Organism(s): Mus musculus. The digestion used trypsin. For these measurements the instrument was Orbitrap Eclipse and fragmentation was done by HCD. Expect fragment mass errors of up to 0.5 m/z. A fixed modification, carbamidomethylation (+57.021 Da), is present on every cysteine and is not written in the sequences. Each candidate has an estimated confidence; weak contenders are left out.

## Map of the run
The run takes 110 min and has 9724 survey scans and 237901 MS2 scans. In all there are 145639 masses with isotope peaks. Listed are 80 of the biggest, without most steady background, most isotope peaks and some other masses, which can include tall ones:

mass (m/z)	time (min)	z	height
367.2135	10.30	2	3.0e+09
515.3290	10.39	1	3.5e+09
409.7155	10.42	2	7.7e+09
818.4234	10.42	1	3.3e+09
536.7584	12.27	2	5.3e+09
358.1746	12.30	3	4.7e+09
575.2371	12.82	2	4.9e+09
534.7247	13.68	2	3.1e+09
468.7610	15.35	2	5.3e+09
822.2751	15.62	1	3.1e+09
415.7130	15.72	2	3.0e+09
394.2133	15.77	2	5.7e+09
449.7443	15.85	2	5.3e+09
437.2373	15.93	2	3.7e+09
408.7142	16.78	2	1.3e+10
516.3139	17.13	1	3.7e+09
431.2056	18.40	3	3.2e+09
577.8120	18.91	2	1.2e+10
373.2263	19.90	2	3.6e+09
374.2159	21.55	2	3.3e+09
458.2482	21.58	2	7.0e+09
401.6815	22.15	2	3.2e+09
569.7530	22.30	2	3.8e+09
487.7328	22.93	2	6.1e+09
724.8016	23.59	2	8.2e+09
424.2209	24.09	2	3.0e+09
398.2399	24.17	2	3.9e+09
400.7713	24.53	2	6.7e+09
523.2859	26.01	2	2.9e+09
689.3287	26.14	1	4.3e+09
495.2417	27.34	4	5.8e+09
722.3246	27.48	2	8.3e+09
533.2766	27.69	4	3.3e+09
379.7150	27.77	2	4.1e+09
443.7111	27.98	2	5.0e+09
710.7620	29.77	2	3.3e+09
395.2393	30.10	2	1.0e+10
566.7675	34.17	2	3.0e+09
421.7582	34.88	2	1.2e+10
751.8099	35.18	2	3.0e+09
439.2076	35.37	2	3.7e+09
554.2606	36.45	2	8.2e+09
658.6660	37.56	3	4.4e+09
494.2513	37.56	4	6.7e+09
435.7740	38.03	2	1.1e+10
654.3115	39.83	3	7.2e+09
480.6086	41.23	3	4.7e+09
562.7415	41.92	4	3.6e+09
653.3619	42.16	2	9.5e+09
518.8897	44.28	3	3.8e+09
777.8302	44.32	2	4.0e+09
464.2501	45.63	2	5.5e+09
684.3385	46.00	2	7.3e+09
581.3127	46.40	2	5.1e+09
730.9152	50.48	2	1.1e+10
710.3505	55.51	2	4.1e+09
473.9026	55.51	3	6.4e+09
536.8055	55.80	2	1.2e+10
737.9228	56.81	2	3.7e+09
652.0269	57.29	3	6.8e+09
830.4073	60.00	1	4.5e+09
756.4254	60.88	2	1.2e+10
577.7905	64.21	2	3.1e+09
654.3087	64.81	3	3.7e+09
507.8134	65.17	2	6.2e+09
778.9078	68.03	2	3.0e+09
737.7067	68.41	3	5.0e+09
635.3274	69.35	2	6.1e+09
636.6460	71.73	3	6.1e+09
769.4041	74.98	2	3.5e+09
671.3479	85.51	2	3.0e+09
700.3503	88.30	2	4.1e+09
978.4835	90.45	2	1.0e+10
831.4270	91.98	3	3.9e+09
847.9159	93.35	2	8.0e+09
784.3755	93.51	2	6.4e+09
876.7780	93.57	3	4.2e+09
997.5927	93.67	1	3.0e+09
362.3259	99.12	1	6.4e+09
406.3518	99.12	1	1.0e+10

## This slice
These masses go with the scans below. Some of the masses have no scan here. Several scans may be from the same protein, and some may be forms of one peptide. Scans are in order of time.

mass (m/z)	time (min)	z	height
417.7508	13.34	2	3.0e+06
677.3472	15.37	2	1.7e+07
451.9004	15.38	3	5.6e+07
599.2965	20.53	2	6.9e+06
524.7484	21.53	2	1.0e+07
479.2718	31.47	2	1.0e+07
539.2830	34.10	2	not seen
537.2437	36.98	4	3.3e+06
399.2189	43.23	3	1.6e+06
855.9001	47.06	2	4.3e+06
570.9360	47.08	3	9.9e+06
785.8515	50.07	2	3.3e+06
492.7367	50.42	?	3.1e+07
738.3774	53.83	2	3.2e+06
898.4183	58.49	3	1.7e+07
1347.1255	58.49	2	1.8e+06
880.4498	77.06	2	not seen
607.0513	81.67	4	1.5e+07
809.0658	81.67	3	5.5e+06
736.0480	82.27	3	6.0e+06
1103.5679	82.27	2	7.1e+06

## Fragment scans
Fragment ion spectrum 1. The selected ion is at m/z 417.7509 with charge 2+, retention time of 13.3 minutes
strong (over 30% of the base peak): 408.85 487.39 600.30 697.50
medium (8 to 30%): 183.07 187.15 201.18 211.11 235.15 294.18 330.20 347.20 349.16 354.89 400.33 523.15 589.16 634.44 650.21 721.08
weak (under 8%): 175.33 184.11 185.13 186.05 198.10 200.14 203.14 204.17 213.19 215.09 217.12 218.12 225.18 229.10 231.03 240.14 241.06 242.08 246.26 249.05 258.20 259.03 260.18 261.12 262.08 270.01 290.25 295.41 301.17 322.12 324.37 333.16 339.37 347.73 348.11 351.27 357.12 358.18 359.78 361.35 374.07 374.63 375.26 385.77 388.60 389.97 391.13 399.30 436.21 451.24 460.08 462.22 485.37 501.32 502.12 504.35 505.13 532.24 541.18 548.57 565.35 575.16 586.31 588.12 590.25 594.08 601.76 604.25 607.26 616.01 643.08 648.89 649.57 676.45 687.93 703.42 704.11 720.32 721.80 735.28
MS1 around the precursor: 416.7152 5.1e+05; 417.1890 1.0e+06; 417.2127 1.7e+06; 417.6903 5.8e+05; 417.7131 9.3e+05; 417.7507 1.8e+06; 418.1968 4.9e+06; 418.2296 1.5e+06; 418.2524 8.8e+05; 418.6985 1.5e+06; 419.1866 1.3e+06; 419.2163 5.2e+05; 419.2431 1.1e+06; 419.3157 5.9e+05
Peptide call: HPLLQAR
Est. probability: 0.99
Alternative assignments: none in contention
Protein: G1/S-specific cyclin-E1 (Ccne1, Q61457)
Matched peaks: 217.12 [b2-H2O], 235.15 [b2], 246.26 [y2], 330.20 [b3-H2O], 349.16 [y6(2+)], 408.85 [precursor-H2O(2+)], 487.39 [y4], 589.16 [b5], 590.25 [b5 iso1], 600.30 [y5], 697.50 [y6]

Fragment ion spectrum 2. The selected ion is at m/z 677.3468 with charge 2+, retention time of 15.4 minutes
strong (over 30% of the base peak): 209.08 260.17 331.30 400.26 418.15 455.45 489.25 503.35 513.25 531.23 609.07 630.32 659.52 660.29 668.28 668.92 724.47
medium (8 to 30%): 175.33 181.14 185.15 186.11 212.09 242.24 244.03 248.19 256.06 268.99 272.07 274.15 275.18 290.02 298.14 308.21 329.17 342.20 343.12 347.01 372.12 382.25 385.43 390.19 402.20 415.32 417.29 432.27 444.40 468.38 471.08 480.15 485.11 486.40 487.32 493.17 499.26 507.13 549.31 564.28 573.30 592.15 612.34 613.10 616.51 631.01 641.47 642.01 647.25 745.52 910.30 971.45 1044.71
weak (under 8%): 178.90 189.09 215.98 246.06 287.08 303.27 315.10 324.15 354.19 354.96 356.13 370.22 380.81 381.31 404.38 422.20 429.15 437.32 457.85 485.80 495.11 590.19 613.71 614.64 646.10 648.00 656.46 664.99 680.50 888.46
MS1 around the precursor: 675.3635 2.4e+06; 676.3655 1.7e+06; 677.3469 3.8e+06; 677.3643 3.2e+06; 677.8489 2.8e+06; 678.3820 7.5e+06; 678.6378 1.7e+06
Peptide call: HATGIEDGELRR
Est. probability: 0.99
Alternative assignments: none in contention
Protein: Cullin-4B (Cul4b, A2A432)
Matched peaks: 181.14 [a2], 209.08 [b2], 331.30 [y2], 444.40 [y3], 480.15 [b5], 573.30 [y4], 609.07 [y11(2+) or b6], 612.34 [y5-H2O], 630.32 [y5], 668.28 [precursor-H2O(2+)], 724.47 [b7], 745.52 [y6], 910.30 [b9], 1044.71 [y9]

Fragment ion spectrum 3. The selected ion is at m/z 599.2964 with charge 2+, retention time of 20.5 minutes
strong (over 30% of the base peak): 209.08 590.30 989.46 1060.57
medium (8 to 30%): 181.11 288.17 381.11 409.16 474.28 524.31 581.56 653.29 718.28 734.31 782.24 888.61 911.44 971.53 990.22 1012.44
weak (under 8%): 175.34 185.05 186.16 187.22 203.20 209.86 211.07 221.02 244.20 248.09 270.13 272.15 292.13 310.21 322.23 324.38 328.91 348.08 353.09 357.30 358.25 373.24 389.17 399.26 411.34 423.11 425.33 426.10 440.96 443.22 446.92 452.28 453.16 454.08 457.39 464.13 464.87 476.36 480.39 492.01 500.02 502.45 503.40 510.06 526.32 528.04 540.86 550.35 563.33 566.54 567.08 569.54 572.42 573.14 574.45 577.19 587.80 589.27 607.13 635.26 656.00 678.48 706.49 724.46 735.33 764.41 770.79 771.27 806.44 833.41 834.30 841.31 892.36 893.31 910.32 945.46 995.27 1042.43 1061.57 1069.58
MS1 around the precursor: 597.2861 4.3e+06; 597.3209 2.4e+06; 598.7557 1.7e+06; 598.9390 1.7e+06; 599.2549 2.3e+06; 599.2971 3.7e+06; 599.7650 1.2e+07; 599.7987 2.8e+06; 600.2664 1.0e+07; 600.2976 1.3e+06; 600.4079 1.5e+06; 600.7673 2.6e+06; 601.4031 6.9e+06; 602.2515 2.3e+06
Against scan 2, this peptide measures about 156.10 Da lighter. Shared peaks include that scan's b2 and b9. Moved by the same mass: that scan's y3 to 288.17 (y2 here), y5 to 474.28 (y4 here), y6 to 589.27 (y5 here), y9 to 888.61 (y8 here).
Peptide call: HATGIEDGELR
Est. probability: 0.99
Alternative assignments: none in contention
Protein: Cullin-4B (Cul4b, A2A432)
Matched peaks: 181.11 [a2], 209.08 [b2], 270.13 [y2-H2O], 288.17 [y2], 292.13 [b3-H2O], 310.21 [b3], 399.26 [y3-H2O], 474.28 [y4], 589.27 [y5], 590.30 [precursor-H2O(2+)], 718.28 [y6], 888.61 [y8], 892.36 [b9-H2O], 910.32 [b9], 971.53 [y9-H2O], 989.46 [y9], 1060.57 [y10], 1061.57 [y10 iso1]

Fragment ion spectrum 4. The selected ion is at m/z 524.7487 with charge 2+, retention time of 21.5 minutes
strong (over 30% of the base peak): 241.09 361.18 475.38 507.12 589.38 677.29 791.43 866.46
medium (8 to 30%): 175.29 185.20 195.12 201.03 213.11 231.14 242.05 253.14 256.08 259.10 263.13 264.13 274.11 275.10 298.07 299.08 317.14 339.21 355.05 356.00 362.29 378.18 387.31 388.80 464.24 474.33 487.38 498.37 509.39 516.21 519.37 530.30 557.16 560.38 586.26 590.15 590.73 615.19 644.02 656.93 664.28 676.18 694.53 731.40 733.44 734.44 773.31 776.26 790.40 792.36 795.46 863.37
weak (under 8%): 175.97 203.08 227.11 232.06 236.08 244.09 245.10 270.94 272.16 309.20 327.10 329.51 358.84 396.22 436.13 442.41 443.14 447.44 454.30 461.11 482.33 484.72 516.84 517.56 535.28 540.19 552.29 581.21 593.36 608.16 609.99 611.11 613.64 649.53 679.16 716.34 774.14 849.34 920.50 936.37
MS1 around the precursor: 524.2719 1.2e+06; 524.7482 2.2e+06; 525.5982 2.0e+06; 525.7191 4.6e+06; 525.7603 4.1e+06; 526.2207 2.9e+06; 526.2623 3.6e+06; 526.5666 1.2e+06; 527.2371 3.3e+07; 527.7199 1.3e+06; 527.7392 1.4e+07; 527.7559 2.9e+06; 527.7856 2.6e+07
Peptide call: EEGGSDLSVR
Est. probability: 0.99
Alternative assignments: none in contention
Protein: G1/S-specific cyclin-E1 (Ccne1, Q61457)
Matched peaks: 231.14 [a2], 241.09 [b2-H2O], 259.10 [b2], 274.11 [y2], 298.07 [b3-H2O], 355.05 [b4-H2O], 361.18 [y3], 474.33 [y4], 557.16 [b6-H2O], 589.38 [y5], 716.34 [y7-NH3], 733.44 [y7], 790.40 [y8]

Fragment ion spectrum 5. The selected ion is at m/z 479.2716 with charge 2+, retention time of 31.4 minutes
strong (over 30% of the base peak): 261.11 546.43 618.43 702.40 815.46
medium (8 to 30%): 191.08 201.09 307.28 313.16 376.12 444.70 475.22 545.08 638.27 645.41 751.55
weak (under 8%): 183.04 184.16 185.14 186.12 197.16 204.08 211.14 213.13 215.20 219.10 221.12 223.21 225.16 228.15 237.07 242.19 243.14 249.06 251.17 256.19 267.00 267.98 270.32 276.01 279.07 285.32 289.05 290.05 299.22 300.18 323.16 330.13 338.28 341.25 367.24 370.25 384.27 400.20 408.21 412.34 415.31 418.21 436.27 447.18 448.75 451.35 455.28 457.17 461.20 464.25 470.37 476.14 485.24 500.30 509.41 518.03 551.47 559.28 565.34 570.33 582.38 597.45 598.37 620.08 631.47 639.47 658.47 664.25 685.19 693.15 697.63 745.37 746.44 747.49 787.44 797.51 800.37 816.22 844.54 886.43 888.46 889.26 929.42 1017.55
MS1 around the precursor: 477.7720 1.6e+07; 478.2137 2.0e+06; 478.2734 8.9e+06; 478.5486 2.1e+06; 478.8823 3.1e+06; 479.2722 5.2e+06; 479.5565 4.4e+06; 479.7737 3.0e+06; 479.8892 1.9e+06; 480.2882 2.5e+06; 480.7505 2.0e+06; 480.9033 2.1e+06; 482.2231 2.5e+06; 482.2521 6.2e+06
Peptide call: AALGVAVDGGK
Est. probability: 0.99
Alternative assignments: none in contention
Protein: Phosphoribosylformylglycinamidine synthase (Pfas, Q5SUR0)
Matched peaks: 204.08 [y2], 228.15 [a3], 256.19 [b3], 261.11 [y3], 313.16 [b4], 376.12 [y4], 412.34 [b5], 455.28 [a6], 475.22 [y5], 476.14 [y5 iso1], 546.43 [y6], 582.38 [b7], 645.41 [y7], 702.40 [y8], 815.46 [y9], 886.43 [y10]

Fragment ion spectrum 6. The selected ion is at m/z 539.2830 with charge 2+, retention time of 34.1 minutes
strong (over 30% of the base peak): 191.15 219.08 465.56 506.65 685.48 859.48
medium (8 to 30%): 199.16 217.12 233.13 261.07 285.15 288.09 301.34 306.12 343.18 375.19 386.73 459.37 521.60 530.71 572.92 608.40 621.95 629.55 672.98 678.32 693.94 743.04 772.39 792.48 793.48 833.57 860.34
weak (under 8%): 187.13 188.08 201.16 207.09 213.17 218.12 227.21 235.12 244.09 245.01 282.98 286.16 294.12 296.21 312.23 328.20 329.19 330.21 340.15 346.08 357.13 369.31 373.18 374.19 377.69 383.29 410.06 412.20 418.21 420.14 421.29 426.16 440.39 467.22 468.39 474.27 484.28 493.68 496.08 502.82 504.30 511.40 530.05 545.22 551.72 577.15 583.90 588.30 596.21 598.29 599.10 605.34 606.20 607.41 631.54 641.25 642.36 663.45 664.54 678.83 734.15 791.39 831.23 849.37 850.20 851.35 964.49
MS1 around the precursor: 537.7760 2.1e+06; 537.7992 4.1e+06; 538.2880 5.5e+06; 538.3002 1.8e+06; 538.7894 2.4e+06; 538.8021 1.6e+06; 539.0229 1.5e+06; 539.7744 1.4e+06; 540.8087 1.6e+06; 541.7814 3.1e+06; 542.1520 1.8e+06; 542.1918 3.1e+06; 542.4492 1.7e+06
Peptide call: AFSSPELQAK
Est. probability: 0.99
Alternative assignments: none in contention
Protein: Phosphoribosylformylglycinamidine synthase (Pfas, Q5SUR0)
Matched peaks: 191.15 [a2], 219.08 [b2], 288.09 [b3-H2O], 306.12 [b3], 328.20 [y3-H2O], 329.19 [y3-NH3], 343.18 [y6(2+)], 346.08 [y3], 375.19 [b4-H2O], 386.73 [y7(2+)], 459.37 [y4], 588.30 [y5], 685.48 [y6], 772.39 [y7], 859.48 [y8]

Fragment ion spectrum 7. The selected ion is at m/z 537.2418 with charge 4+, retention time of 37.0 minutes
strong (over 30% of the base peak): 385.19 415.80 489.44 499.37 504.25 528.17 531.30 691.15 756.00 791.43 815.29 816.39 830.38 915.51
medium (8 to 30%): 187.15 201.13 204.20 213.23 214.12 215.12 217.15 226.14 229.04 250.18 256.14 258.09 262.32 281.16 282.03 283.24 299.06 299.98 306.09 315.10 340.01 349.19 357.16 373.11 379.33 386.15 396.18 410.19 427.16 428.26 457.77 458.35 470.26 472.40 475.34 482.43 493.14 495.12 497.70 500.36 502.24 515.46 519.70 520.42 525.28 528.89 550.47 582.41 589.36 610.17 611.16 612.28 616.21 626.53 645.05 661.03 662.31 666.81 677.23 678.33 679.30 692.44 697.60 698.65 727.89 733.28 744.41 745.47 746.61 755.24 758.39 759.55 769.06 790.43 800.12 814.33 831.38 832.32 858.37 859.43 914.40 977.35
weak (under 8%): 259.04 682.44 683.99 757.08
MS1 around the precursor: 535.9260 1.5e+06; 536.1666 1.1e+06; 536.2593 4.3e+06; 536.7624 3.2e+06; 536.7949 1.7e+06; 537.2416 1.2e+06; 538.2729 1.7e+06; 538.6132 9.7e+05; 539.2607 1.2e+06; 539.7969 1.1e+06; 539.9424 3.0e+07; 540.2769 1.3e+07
Peptide call: RVEPQSEDDLFPCTCHR
Est. probability: 0.99
Alternative assignments: none in contention
Protein: Protein O-glucosyltransferase 2 (Poglut2, Q9JHP7)
Matched peaks: 256.14 [b2], 357.16 [a3], 385.19 [b3], 386.15 [b3 iso1], 415.80 [y6(2+)], 489.44 [y7(2+)], 528.89 [b9(2+)], 610.17 [b5], 661.03 [y10(2+)], 733.28 [y5], 769.06 [y12(2+)], 830.38 [y6], 831.38 [y6 iso1], 977.35 [y7]

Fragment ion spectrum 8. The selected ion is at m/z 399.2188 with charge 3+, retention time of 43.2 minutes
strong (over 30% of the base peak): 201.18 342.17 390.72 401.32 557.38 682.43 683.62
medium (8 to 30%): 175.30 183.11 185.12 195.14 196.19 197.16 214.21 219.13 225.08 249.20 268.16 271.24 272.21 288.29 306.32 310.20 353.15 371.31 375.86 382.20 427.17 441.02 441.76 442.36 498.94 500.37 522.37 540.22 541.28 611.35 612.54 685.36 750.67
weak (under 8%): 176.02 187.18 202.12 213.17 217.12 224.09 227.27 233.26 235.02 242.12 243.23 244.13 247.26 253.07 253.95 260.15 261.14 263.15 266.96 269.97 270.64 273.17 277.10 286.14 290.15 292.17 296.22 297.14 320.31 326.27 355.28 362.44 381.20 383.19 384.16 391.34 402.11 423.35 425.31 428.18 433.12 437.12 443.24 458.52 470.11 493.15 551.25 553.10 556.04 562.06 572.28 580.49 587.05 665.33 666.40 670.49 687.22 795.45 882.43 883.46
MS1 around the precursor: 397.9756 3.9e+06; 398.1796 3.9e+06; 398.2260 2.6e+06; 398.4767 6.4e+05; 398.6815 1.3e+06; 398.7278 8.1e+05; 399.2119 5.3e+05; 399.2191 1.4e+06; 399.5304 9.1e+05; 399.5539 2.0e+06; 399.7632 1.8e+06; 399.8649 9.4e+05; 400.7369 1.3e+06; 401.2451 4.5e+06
Peptide call: EAISLAALHDR
Est. probability: 0.99
Alternative assignments: none in contention
Protein: Phosphoribosylformylglycinamidine synthase (Pfas, Q5SUR0)
Matched peaks: 175.30 [y1], 183.11 [b2-H2O], 201.18 [b2], 214.21 [y3(2+)], 272.21 [y2-H2O], 290.15 [y2], 306.32 [y5(2+)], 342.17 [y6(2+)], 401.32 [b4], 427.17 [y3], 428.18 [y3 iso1], 441.76 [y8(2+)], 522.37 [y4-H2O], 540.22 [y4], 611.35 [y5], 682.43 [y6], 795.45 [y7], 882.43 [y8]

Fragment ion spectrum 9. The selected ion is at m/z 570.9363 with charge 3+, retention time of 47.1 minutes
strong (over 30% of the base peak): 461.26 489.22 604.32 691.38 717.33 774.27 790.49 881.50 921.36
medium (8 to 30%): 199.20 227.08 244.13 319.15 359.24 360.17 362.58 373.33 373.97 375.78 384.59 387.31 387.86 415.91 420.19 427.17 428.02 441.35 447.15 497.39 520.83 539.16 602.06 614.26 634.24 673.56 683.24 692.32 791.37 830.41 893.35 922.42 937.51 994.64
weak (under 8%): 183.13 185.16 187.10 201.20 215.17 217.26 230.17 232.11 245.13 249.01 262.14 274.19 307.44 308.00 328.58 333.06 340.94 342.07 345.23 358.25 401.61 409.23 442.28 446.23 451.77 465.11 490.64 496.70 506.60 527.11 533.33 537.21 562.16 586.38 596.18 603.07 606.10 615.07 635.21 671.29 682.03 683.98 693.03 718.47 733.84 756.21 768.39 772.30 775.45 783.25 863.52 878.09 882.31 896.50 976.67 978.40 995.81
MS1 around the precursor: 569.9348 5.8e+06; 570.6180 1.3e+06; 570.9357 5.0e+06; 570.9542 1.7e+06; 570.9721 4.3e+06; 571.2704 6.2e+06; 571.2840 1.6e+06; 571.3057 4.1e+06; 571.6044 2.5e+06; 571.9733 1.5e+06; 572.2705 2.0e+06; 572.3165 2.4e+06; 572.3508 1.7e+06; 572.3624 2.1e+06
Peptide call: ERCPACFVGTITGDK
Est. probability: 0.99
Alternative assignments: none in contention
Protein: Phosphoribosylformylglycinamidine synthase (Pfas, Q5SUR0)
Matched peaks: 244.13 [y2-H2O], 262.14 [y2], 319.15 [y3], 387.86 [b6(2+)], 420.19 [y4], 446.23 [b3], 461.26 [b7(2+)], 533.33 [y5], 539.16 [b9(2+)], 614.26 [b5], 615.07 [b5 iso1], 634.24 [y6], 635.21 [y6 iso1], 691.38 [y7], 692.32 [y7 iso1], 774.27 [b6], 775.45 [b6 iso1], 790.49 [y8], 921.36 [b7], 922.42 [b7 iso1], 937.51 [y9]

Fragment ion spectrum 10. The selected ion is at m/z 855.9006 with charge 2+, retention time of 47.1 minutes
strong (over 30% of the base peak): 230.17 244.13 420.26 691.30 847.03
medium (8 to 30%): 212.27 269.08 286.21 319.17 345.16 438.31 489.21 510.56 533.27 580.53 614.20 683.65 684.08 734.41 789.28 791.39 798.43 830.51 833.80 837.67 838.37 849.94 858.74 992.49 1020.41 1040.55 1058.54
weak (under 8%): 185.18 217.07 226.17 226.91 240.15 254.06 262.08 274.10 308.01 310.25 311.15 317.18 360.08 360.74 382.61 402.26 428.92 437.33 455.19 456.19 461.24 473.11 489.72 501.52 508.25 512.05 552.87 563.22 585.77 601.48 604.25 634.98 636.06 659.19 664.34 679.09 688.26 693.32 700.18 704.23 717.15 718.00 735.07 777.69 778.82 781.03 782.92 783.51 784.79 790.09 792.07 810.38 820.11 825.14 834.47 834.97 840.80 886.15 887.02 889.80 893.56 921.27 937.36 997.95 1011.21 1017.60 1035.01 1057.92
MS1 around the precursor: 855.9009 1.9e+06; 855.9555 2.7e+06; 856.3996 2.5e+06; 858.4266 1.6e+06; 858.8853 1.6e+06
Same neutral mass as scan 9, in a different charge state and at about the same time. Recurring here: that scan's b5, b7, y2, y3, y4, y5 and y7.
Peptide call: ERCPACFVGTITGDK
Est. probability: 0.99
Alternative assignments: none in contention
Protein: Phosphoribosylformylglycinamidine synthase (Pfas, Q5SUR0)
Matched peaks: 244.13 [y2-H2O], 262.08 [y2], 269.08 [b2-NH3], 286.21 [b2], 319.17 [y3], 420.26 [y4], 533.27 [y5], 614.20 [b5], 691.30 [y7], 791.39 [y14(2+)], 847.03 [precursor-H2O(2+)], 921.27 [b7], 1020.41 [b8]

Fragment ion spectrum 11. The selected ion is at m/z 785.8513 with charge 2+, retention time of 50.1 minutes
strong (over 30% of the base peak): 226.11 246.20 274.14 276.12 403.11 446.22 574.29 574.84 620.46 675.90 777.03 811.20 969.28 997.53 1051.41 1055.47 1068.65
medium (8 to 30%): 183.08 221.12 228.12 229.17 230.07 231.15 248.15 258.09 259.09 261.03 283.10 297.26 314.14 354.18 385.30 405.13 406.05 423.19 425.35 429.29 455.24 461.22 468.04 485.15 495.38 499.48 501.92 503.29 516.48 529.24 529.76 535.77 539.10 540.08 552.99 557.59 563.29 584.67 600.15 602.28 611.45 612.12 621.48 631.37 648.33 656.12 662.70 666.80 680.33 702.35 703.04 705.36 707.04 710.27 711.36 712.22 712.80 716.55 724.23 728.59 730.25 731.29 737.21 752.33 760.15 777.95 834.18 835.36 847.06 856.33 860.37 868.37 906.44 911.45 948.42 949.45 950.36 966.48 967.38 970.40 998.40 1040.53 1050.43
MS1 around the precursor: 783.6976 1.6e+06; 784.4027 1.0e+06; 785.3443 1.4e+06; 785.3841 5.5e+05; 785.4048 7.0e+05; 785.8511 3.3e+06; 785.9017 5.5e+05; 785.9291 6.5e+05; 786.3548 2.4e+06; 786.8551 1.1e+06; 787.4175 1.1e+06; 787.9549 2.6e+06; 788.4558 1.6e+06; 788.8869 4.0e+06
Peptide call: CLELGHTGEAGPQAM
Est. probability: 0.99
Alternative assignments: none in contention
Protein: Phosphoribosylformylglycinamidine synthase (Pfas, Q5SUR0)
Matched peaks: 221.12 [y2], 246.20 [a2], 274.14 [b2], 403.11 [b3], 446.22 [y4], 503.29 [y5], 574.29 [y6], 675.90 [b13(2+)], 710.27 [b6], 777.03 [precursor-H2O(2+)], 868.37 [b8], 997.53 [b9], 1055.47 [y11]

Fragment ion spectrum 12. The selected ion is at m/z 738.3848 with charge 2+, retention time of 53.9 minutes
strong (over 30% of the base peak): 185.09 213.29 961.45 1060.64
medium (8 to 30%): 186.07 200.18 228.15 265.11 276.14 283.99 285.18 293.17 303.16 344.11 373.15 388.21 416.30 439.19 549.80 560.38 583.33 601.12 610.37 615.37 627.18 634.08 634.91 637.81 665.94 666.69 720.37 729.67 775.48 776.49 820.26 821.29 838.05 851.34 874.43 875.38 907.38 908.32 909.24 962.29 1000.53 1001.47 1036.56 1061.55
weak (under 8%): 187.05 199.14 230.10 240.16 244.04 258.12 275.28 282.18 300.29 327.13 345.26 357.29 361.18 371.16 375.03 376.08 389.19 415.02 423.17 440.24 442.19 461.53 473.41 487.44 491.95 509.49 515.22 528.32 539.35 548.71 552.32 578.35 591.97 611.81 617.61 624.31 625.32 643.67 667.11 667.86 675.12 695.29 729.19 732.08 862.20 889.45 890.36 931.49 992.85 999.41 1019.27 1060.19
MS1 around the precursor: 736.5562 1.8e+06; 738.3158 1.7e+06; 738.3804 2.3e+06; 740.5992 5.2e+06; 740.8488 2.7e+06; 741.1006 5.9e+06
Peptide call: STNIVSVCQAAGLR
Est. probability: 0.99
Alternative assignments: none in contention
Protein: Phosphoribosylformylglycinamidine synthase (Pfas, Q5SUR0)
Matched peaks: 275.28 [a3], 285.18 [b3-H2O], 303.16 [b3], 345.26 [y3], 388.21 [a4 or y7(2+)], 416.30 [b4 or y4], 615.37 [y6], 729.67 [precursor-H2O(2+)], 775.48 [y7], 874.43 [y8], 961.45 [y9], 962.29 [y9 iso1], 1060.64 [y10], 1061.55 [y10 iso1]

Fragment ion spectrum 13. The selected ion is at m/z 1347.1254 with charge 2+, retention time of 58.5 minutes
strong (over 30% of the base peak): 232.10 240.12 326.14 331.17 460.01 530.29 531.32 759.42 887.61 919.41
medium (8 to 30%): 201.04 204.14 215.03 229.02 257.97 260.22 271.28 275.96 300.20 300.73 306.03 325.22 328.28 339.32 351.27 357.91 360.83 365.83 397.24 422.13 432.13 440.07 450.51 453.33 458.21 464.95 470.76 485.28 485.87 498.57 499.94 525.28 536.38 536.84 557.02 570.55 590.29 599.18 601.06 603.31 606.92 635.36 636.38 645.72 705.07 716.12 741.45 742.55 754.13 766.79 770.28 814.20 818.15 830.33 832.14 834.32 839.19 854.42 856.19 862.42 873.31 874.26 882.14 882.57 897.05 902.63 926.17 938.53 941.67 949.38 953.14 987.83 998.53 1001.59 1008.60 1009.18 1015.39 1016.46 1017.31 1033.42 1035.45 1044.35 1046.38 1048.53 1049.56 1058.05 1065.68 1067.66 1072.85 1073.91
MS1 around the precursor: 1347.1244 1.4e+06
Peptide call: ACVEAPGGNPICSLHDQGAGGN(+0.98)GNVLK
Est. probability: 0.95
Alternative assignments: none in contention
Protein: Phosphoribosylformylglycinamidine synthase (Pfas, Q5SUR0)
Matched peaks: 204.14 [a2], 232.10 [b2], 260.22 [y2], 331.17 [b3], 432.13 [a4], 460.01 [b4], 530.29 [y5], 741.45 [y8-H2O], 759.42 [y8], 830.33 [y9], 856.19 [b9], 887.61 [y10], 919.41 [y18(2+)], 1015.39 [y11], 1016.46 [y11 iso1], 1048.53 [b11-H2O], 1049.56 [b11-NH3]

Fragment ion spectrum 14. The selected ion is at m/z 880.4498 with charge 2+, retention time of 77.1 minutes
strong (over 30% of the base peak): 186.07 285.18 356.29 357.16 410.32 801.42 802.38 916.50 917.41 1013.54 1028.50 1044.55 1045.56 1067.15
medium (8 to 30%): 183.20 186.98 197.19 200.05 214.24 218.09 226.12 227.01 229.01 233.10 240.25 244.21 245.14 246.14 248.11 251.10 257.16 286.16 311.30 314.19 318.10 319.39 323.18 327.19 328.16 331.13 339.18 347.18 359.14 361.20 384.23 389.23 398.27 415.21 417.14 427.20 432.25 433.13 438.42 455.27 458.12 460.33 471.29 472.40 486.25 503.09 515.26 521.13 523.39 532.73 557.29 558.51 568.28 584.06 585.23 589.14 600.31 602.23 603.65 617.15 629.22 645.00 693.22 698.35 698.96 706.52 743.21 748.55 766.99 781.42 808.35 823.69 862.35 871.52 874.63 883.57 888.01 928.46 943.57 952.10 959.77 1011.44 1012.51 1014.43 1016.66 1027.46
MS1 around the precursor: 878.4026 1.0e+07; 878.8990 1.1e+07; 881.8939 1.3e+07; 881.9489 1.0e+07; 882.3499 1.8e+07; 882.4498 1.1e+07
Peptide call: ANVAVFLQDPDEEIAK picked at isotope +1
Est. probability: 0.99
Alternative assignments: none in contention
Protein: G1/S-specific cyclin-E1 (Ccne1, Q61457)
Matched peaks: 186.07 [b2], 218.09 [y2], 257.16 [a3], 285.18 [b3], 314.19 [y3-NH3], 339.18 [b4-NH3], 356.29 [b4], 455.27 [b5], 460.33 [y4], 585.23 [b6-NH3], 698.35 [b7-NH3], 801.42 [y7], 916.50 [y8], 917.41 [y8 iso1], 1044.55 [y9]

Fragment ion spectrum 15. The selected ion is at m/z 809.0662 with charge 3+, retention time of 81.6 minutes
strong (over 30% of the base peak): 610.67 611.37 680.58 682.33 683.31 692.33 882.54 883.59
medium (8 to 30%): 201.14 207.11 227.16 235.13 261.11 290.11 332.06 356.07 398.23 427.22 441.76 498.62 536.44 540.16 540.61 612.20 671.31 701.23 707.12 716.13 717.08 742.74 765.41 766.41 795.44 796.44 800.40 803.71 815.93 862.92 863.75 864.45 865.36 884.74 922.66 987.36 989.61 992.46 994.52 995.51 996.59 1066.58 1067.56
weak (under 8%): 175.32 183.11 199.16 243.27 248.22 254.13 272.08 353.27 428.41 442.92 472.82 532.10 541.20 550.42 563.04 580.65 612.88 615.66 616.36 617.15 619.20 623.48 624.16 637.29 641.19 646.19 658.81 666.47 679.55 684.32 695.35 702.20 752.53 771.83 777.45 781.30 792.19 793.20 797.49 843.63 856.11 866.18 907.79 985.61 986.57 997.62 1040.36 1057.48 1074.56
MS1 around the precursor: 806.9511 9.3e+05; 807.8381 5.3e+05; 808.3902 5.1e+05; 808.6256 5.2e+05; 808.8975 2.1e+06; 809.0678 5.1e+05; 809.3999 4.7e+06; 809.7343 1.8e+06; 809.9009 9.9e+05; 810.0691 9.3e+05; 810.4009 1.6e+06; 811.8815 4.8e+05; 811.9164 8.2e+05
Relative to scan 8, the neutral mass is about 1229.54 Da heavier. The peaks in common include that scan's y2, y3, y4, y5, y6, y7 and y8.
Peptide call: LSFTDHPTAEMEAISLAALHDR
Est. probability: 0.99
Alternative assignments: none in contention
Protein: Phosphoribosylformylglycinamidine synthase (Pfas, Q5SUR0)
Matched peaks: 183.11 [b2-H2O], 201.14 [b2], 290.11 [y2], 398.23 [y7(2+)], 427.22 [y3], 428.41 [y3 iso1], 540.16 [y4], 611.37 [y5], 612.20 [y5 iso1], 671.31 [b12-H2O(2+)], 680.58 [b12(2+)], 682.33 [y6], 683.31 [y6 iso1], 701.23 [b6], 716.13 [b13(2+)], 777.45 [y7-H2O], 795.44 [y7], 815.93 [b15(2+)], 862.92 [y16(2+)], 864.45 [y8-H2O], 882.54 [y8], 883.59 [y8 iso1], 995.51 [y9], 996.59 [y9 iso1], 1066.58 [y10], 1067.56 [y10 iso1]

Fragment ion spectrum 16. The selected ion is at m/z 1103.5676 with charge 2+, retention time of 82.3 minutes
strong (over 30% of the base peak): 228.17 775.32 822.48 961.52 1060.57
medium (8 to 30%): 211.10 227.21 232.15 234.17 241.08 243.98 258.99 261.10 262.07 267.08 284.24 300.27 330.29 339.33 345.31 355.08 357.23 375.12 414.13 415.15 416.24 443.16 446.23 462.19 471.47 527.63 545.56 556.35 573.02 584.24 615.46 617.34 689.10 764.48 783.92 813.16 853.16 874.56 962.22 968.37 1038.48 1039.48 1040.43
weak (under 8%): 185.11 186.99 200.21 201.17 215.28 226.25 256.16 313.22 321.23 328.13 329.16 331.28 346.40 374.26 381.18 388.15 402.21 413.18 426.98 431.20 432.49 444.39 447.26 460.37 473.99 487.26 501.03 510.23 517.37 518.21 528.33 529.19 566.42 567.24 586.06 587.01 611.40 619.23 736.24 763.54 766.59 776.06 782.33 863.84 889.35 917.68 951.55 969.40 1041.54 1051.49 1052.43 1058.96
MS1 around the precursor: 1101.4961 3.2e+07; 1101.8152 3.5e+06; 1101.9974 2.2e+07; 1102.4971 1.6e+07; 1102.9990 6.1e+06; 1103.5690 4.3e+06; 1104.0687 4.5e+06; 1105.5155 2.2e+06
Against scan 12, this peptide measures about 730.37 Da heavier. Recurring here: scan 12's y3, y6, y7, y8, y9 and y10.
Peptide call: LNFSTPASTNIVSVCQAAGLR
Est. probability: 0.99
Alternative assignments: none in contention
Protein: Phosphoribosylformylglycinamidine synthase (Pfas, Q5SUR0)
Matched peaks: 200.21 [a2], 211.10 [b2-NH3], 228.17 [b2], 345.31 [y3], 357.23 [b3-H2O], 375.12 [b3], 416.24 [y4], 462.19 [b4], 487.26 [y5], 615.46 [y6], 775.32 [y7], 822.48 [y16(2+)], 874.56 [y8], 961.52 [y9], 1060.57 [y10]

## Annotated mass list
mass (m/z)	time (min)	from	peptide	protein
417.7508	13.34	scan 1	HPLLQAR	Ccne1
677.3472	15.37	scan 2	HATGIEDGELRR	Cul4b
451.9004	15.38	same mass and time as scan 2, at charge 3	HATGIEDGELRR	Cul4b
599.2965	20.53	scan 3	HATGIEDGELR	Cul4b
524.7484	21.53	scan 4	EEGGSDLSVR	Ccne1
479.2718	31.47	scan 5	AALGVAVDGGK	Pfas
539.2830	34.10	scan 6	AFSSPELQAK	Pfas
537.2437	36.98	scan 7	RVEPQSEDDLFPCTCHR	Poglut2
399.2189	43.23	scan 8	EAISLAALHDR	Pfas
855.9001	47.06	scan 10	ERCPACFVGTITGDK	Pfas
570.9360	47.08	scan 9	ERCPACFVGTITGDK	Pfas
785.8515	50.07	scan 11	CLELGHTGEAGPQAM	Pfas
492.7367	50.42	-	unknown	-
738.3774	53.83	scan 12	STNIVSVCQAAGLR	Pfas
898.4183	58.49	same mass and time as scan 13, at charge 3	ACVEAPGGNPICSLHDQGAGGN(+0.98)GNVLK	Pfas
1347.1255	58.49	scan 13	ACVEAPGGNPICSLHDQGAGGN(+0.98)GNVLK	Pfas
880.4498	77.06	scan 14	ANVAVFLQDPDEEIAK picked at isotope +1	Ccne1
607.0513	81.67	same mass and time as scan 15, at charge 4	LSFTDHPTAEMEAISLAALHDR	Pfas
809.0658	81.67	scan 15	LSFTDHPTAEMEAISLAALHDR	Pfas
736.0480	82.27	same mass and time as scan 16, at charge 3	LNFSTPASTNIVSVCQAAGLR	Pfas
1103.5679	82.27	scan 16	LNFSTPASTNIVSVCQAAGLR	Pfas

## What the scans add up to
- Scans 1, 4 and 14: 3 peptides of G1/S-specific cyclin-E1 (Ccne1, Q61457). These scans cover residues 15-24, 30-45 and 135-141 of its 408 residues.
- Scans 2 and 3: 2 peptides of Cullin-4B (Cul4b, A2A432). These scans cover residues 826-837 of its 970 residues.
- Scans 5, 6, 8, 9, 10, 11, 12, 13, 15 and 16: 9 peptides of Phosphoribosylformylglycinamidine synthase (Pfas, Q5SUR0). These scans cover residues 94-114, 127-148, 501-527, 582-596, 792-802, 974-988 and 1238-1247 of its 1337 residues.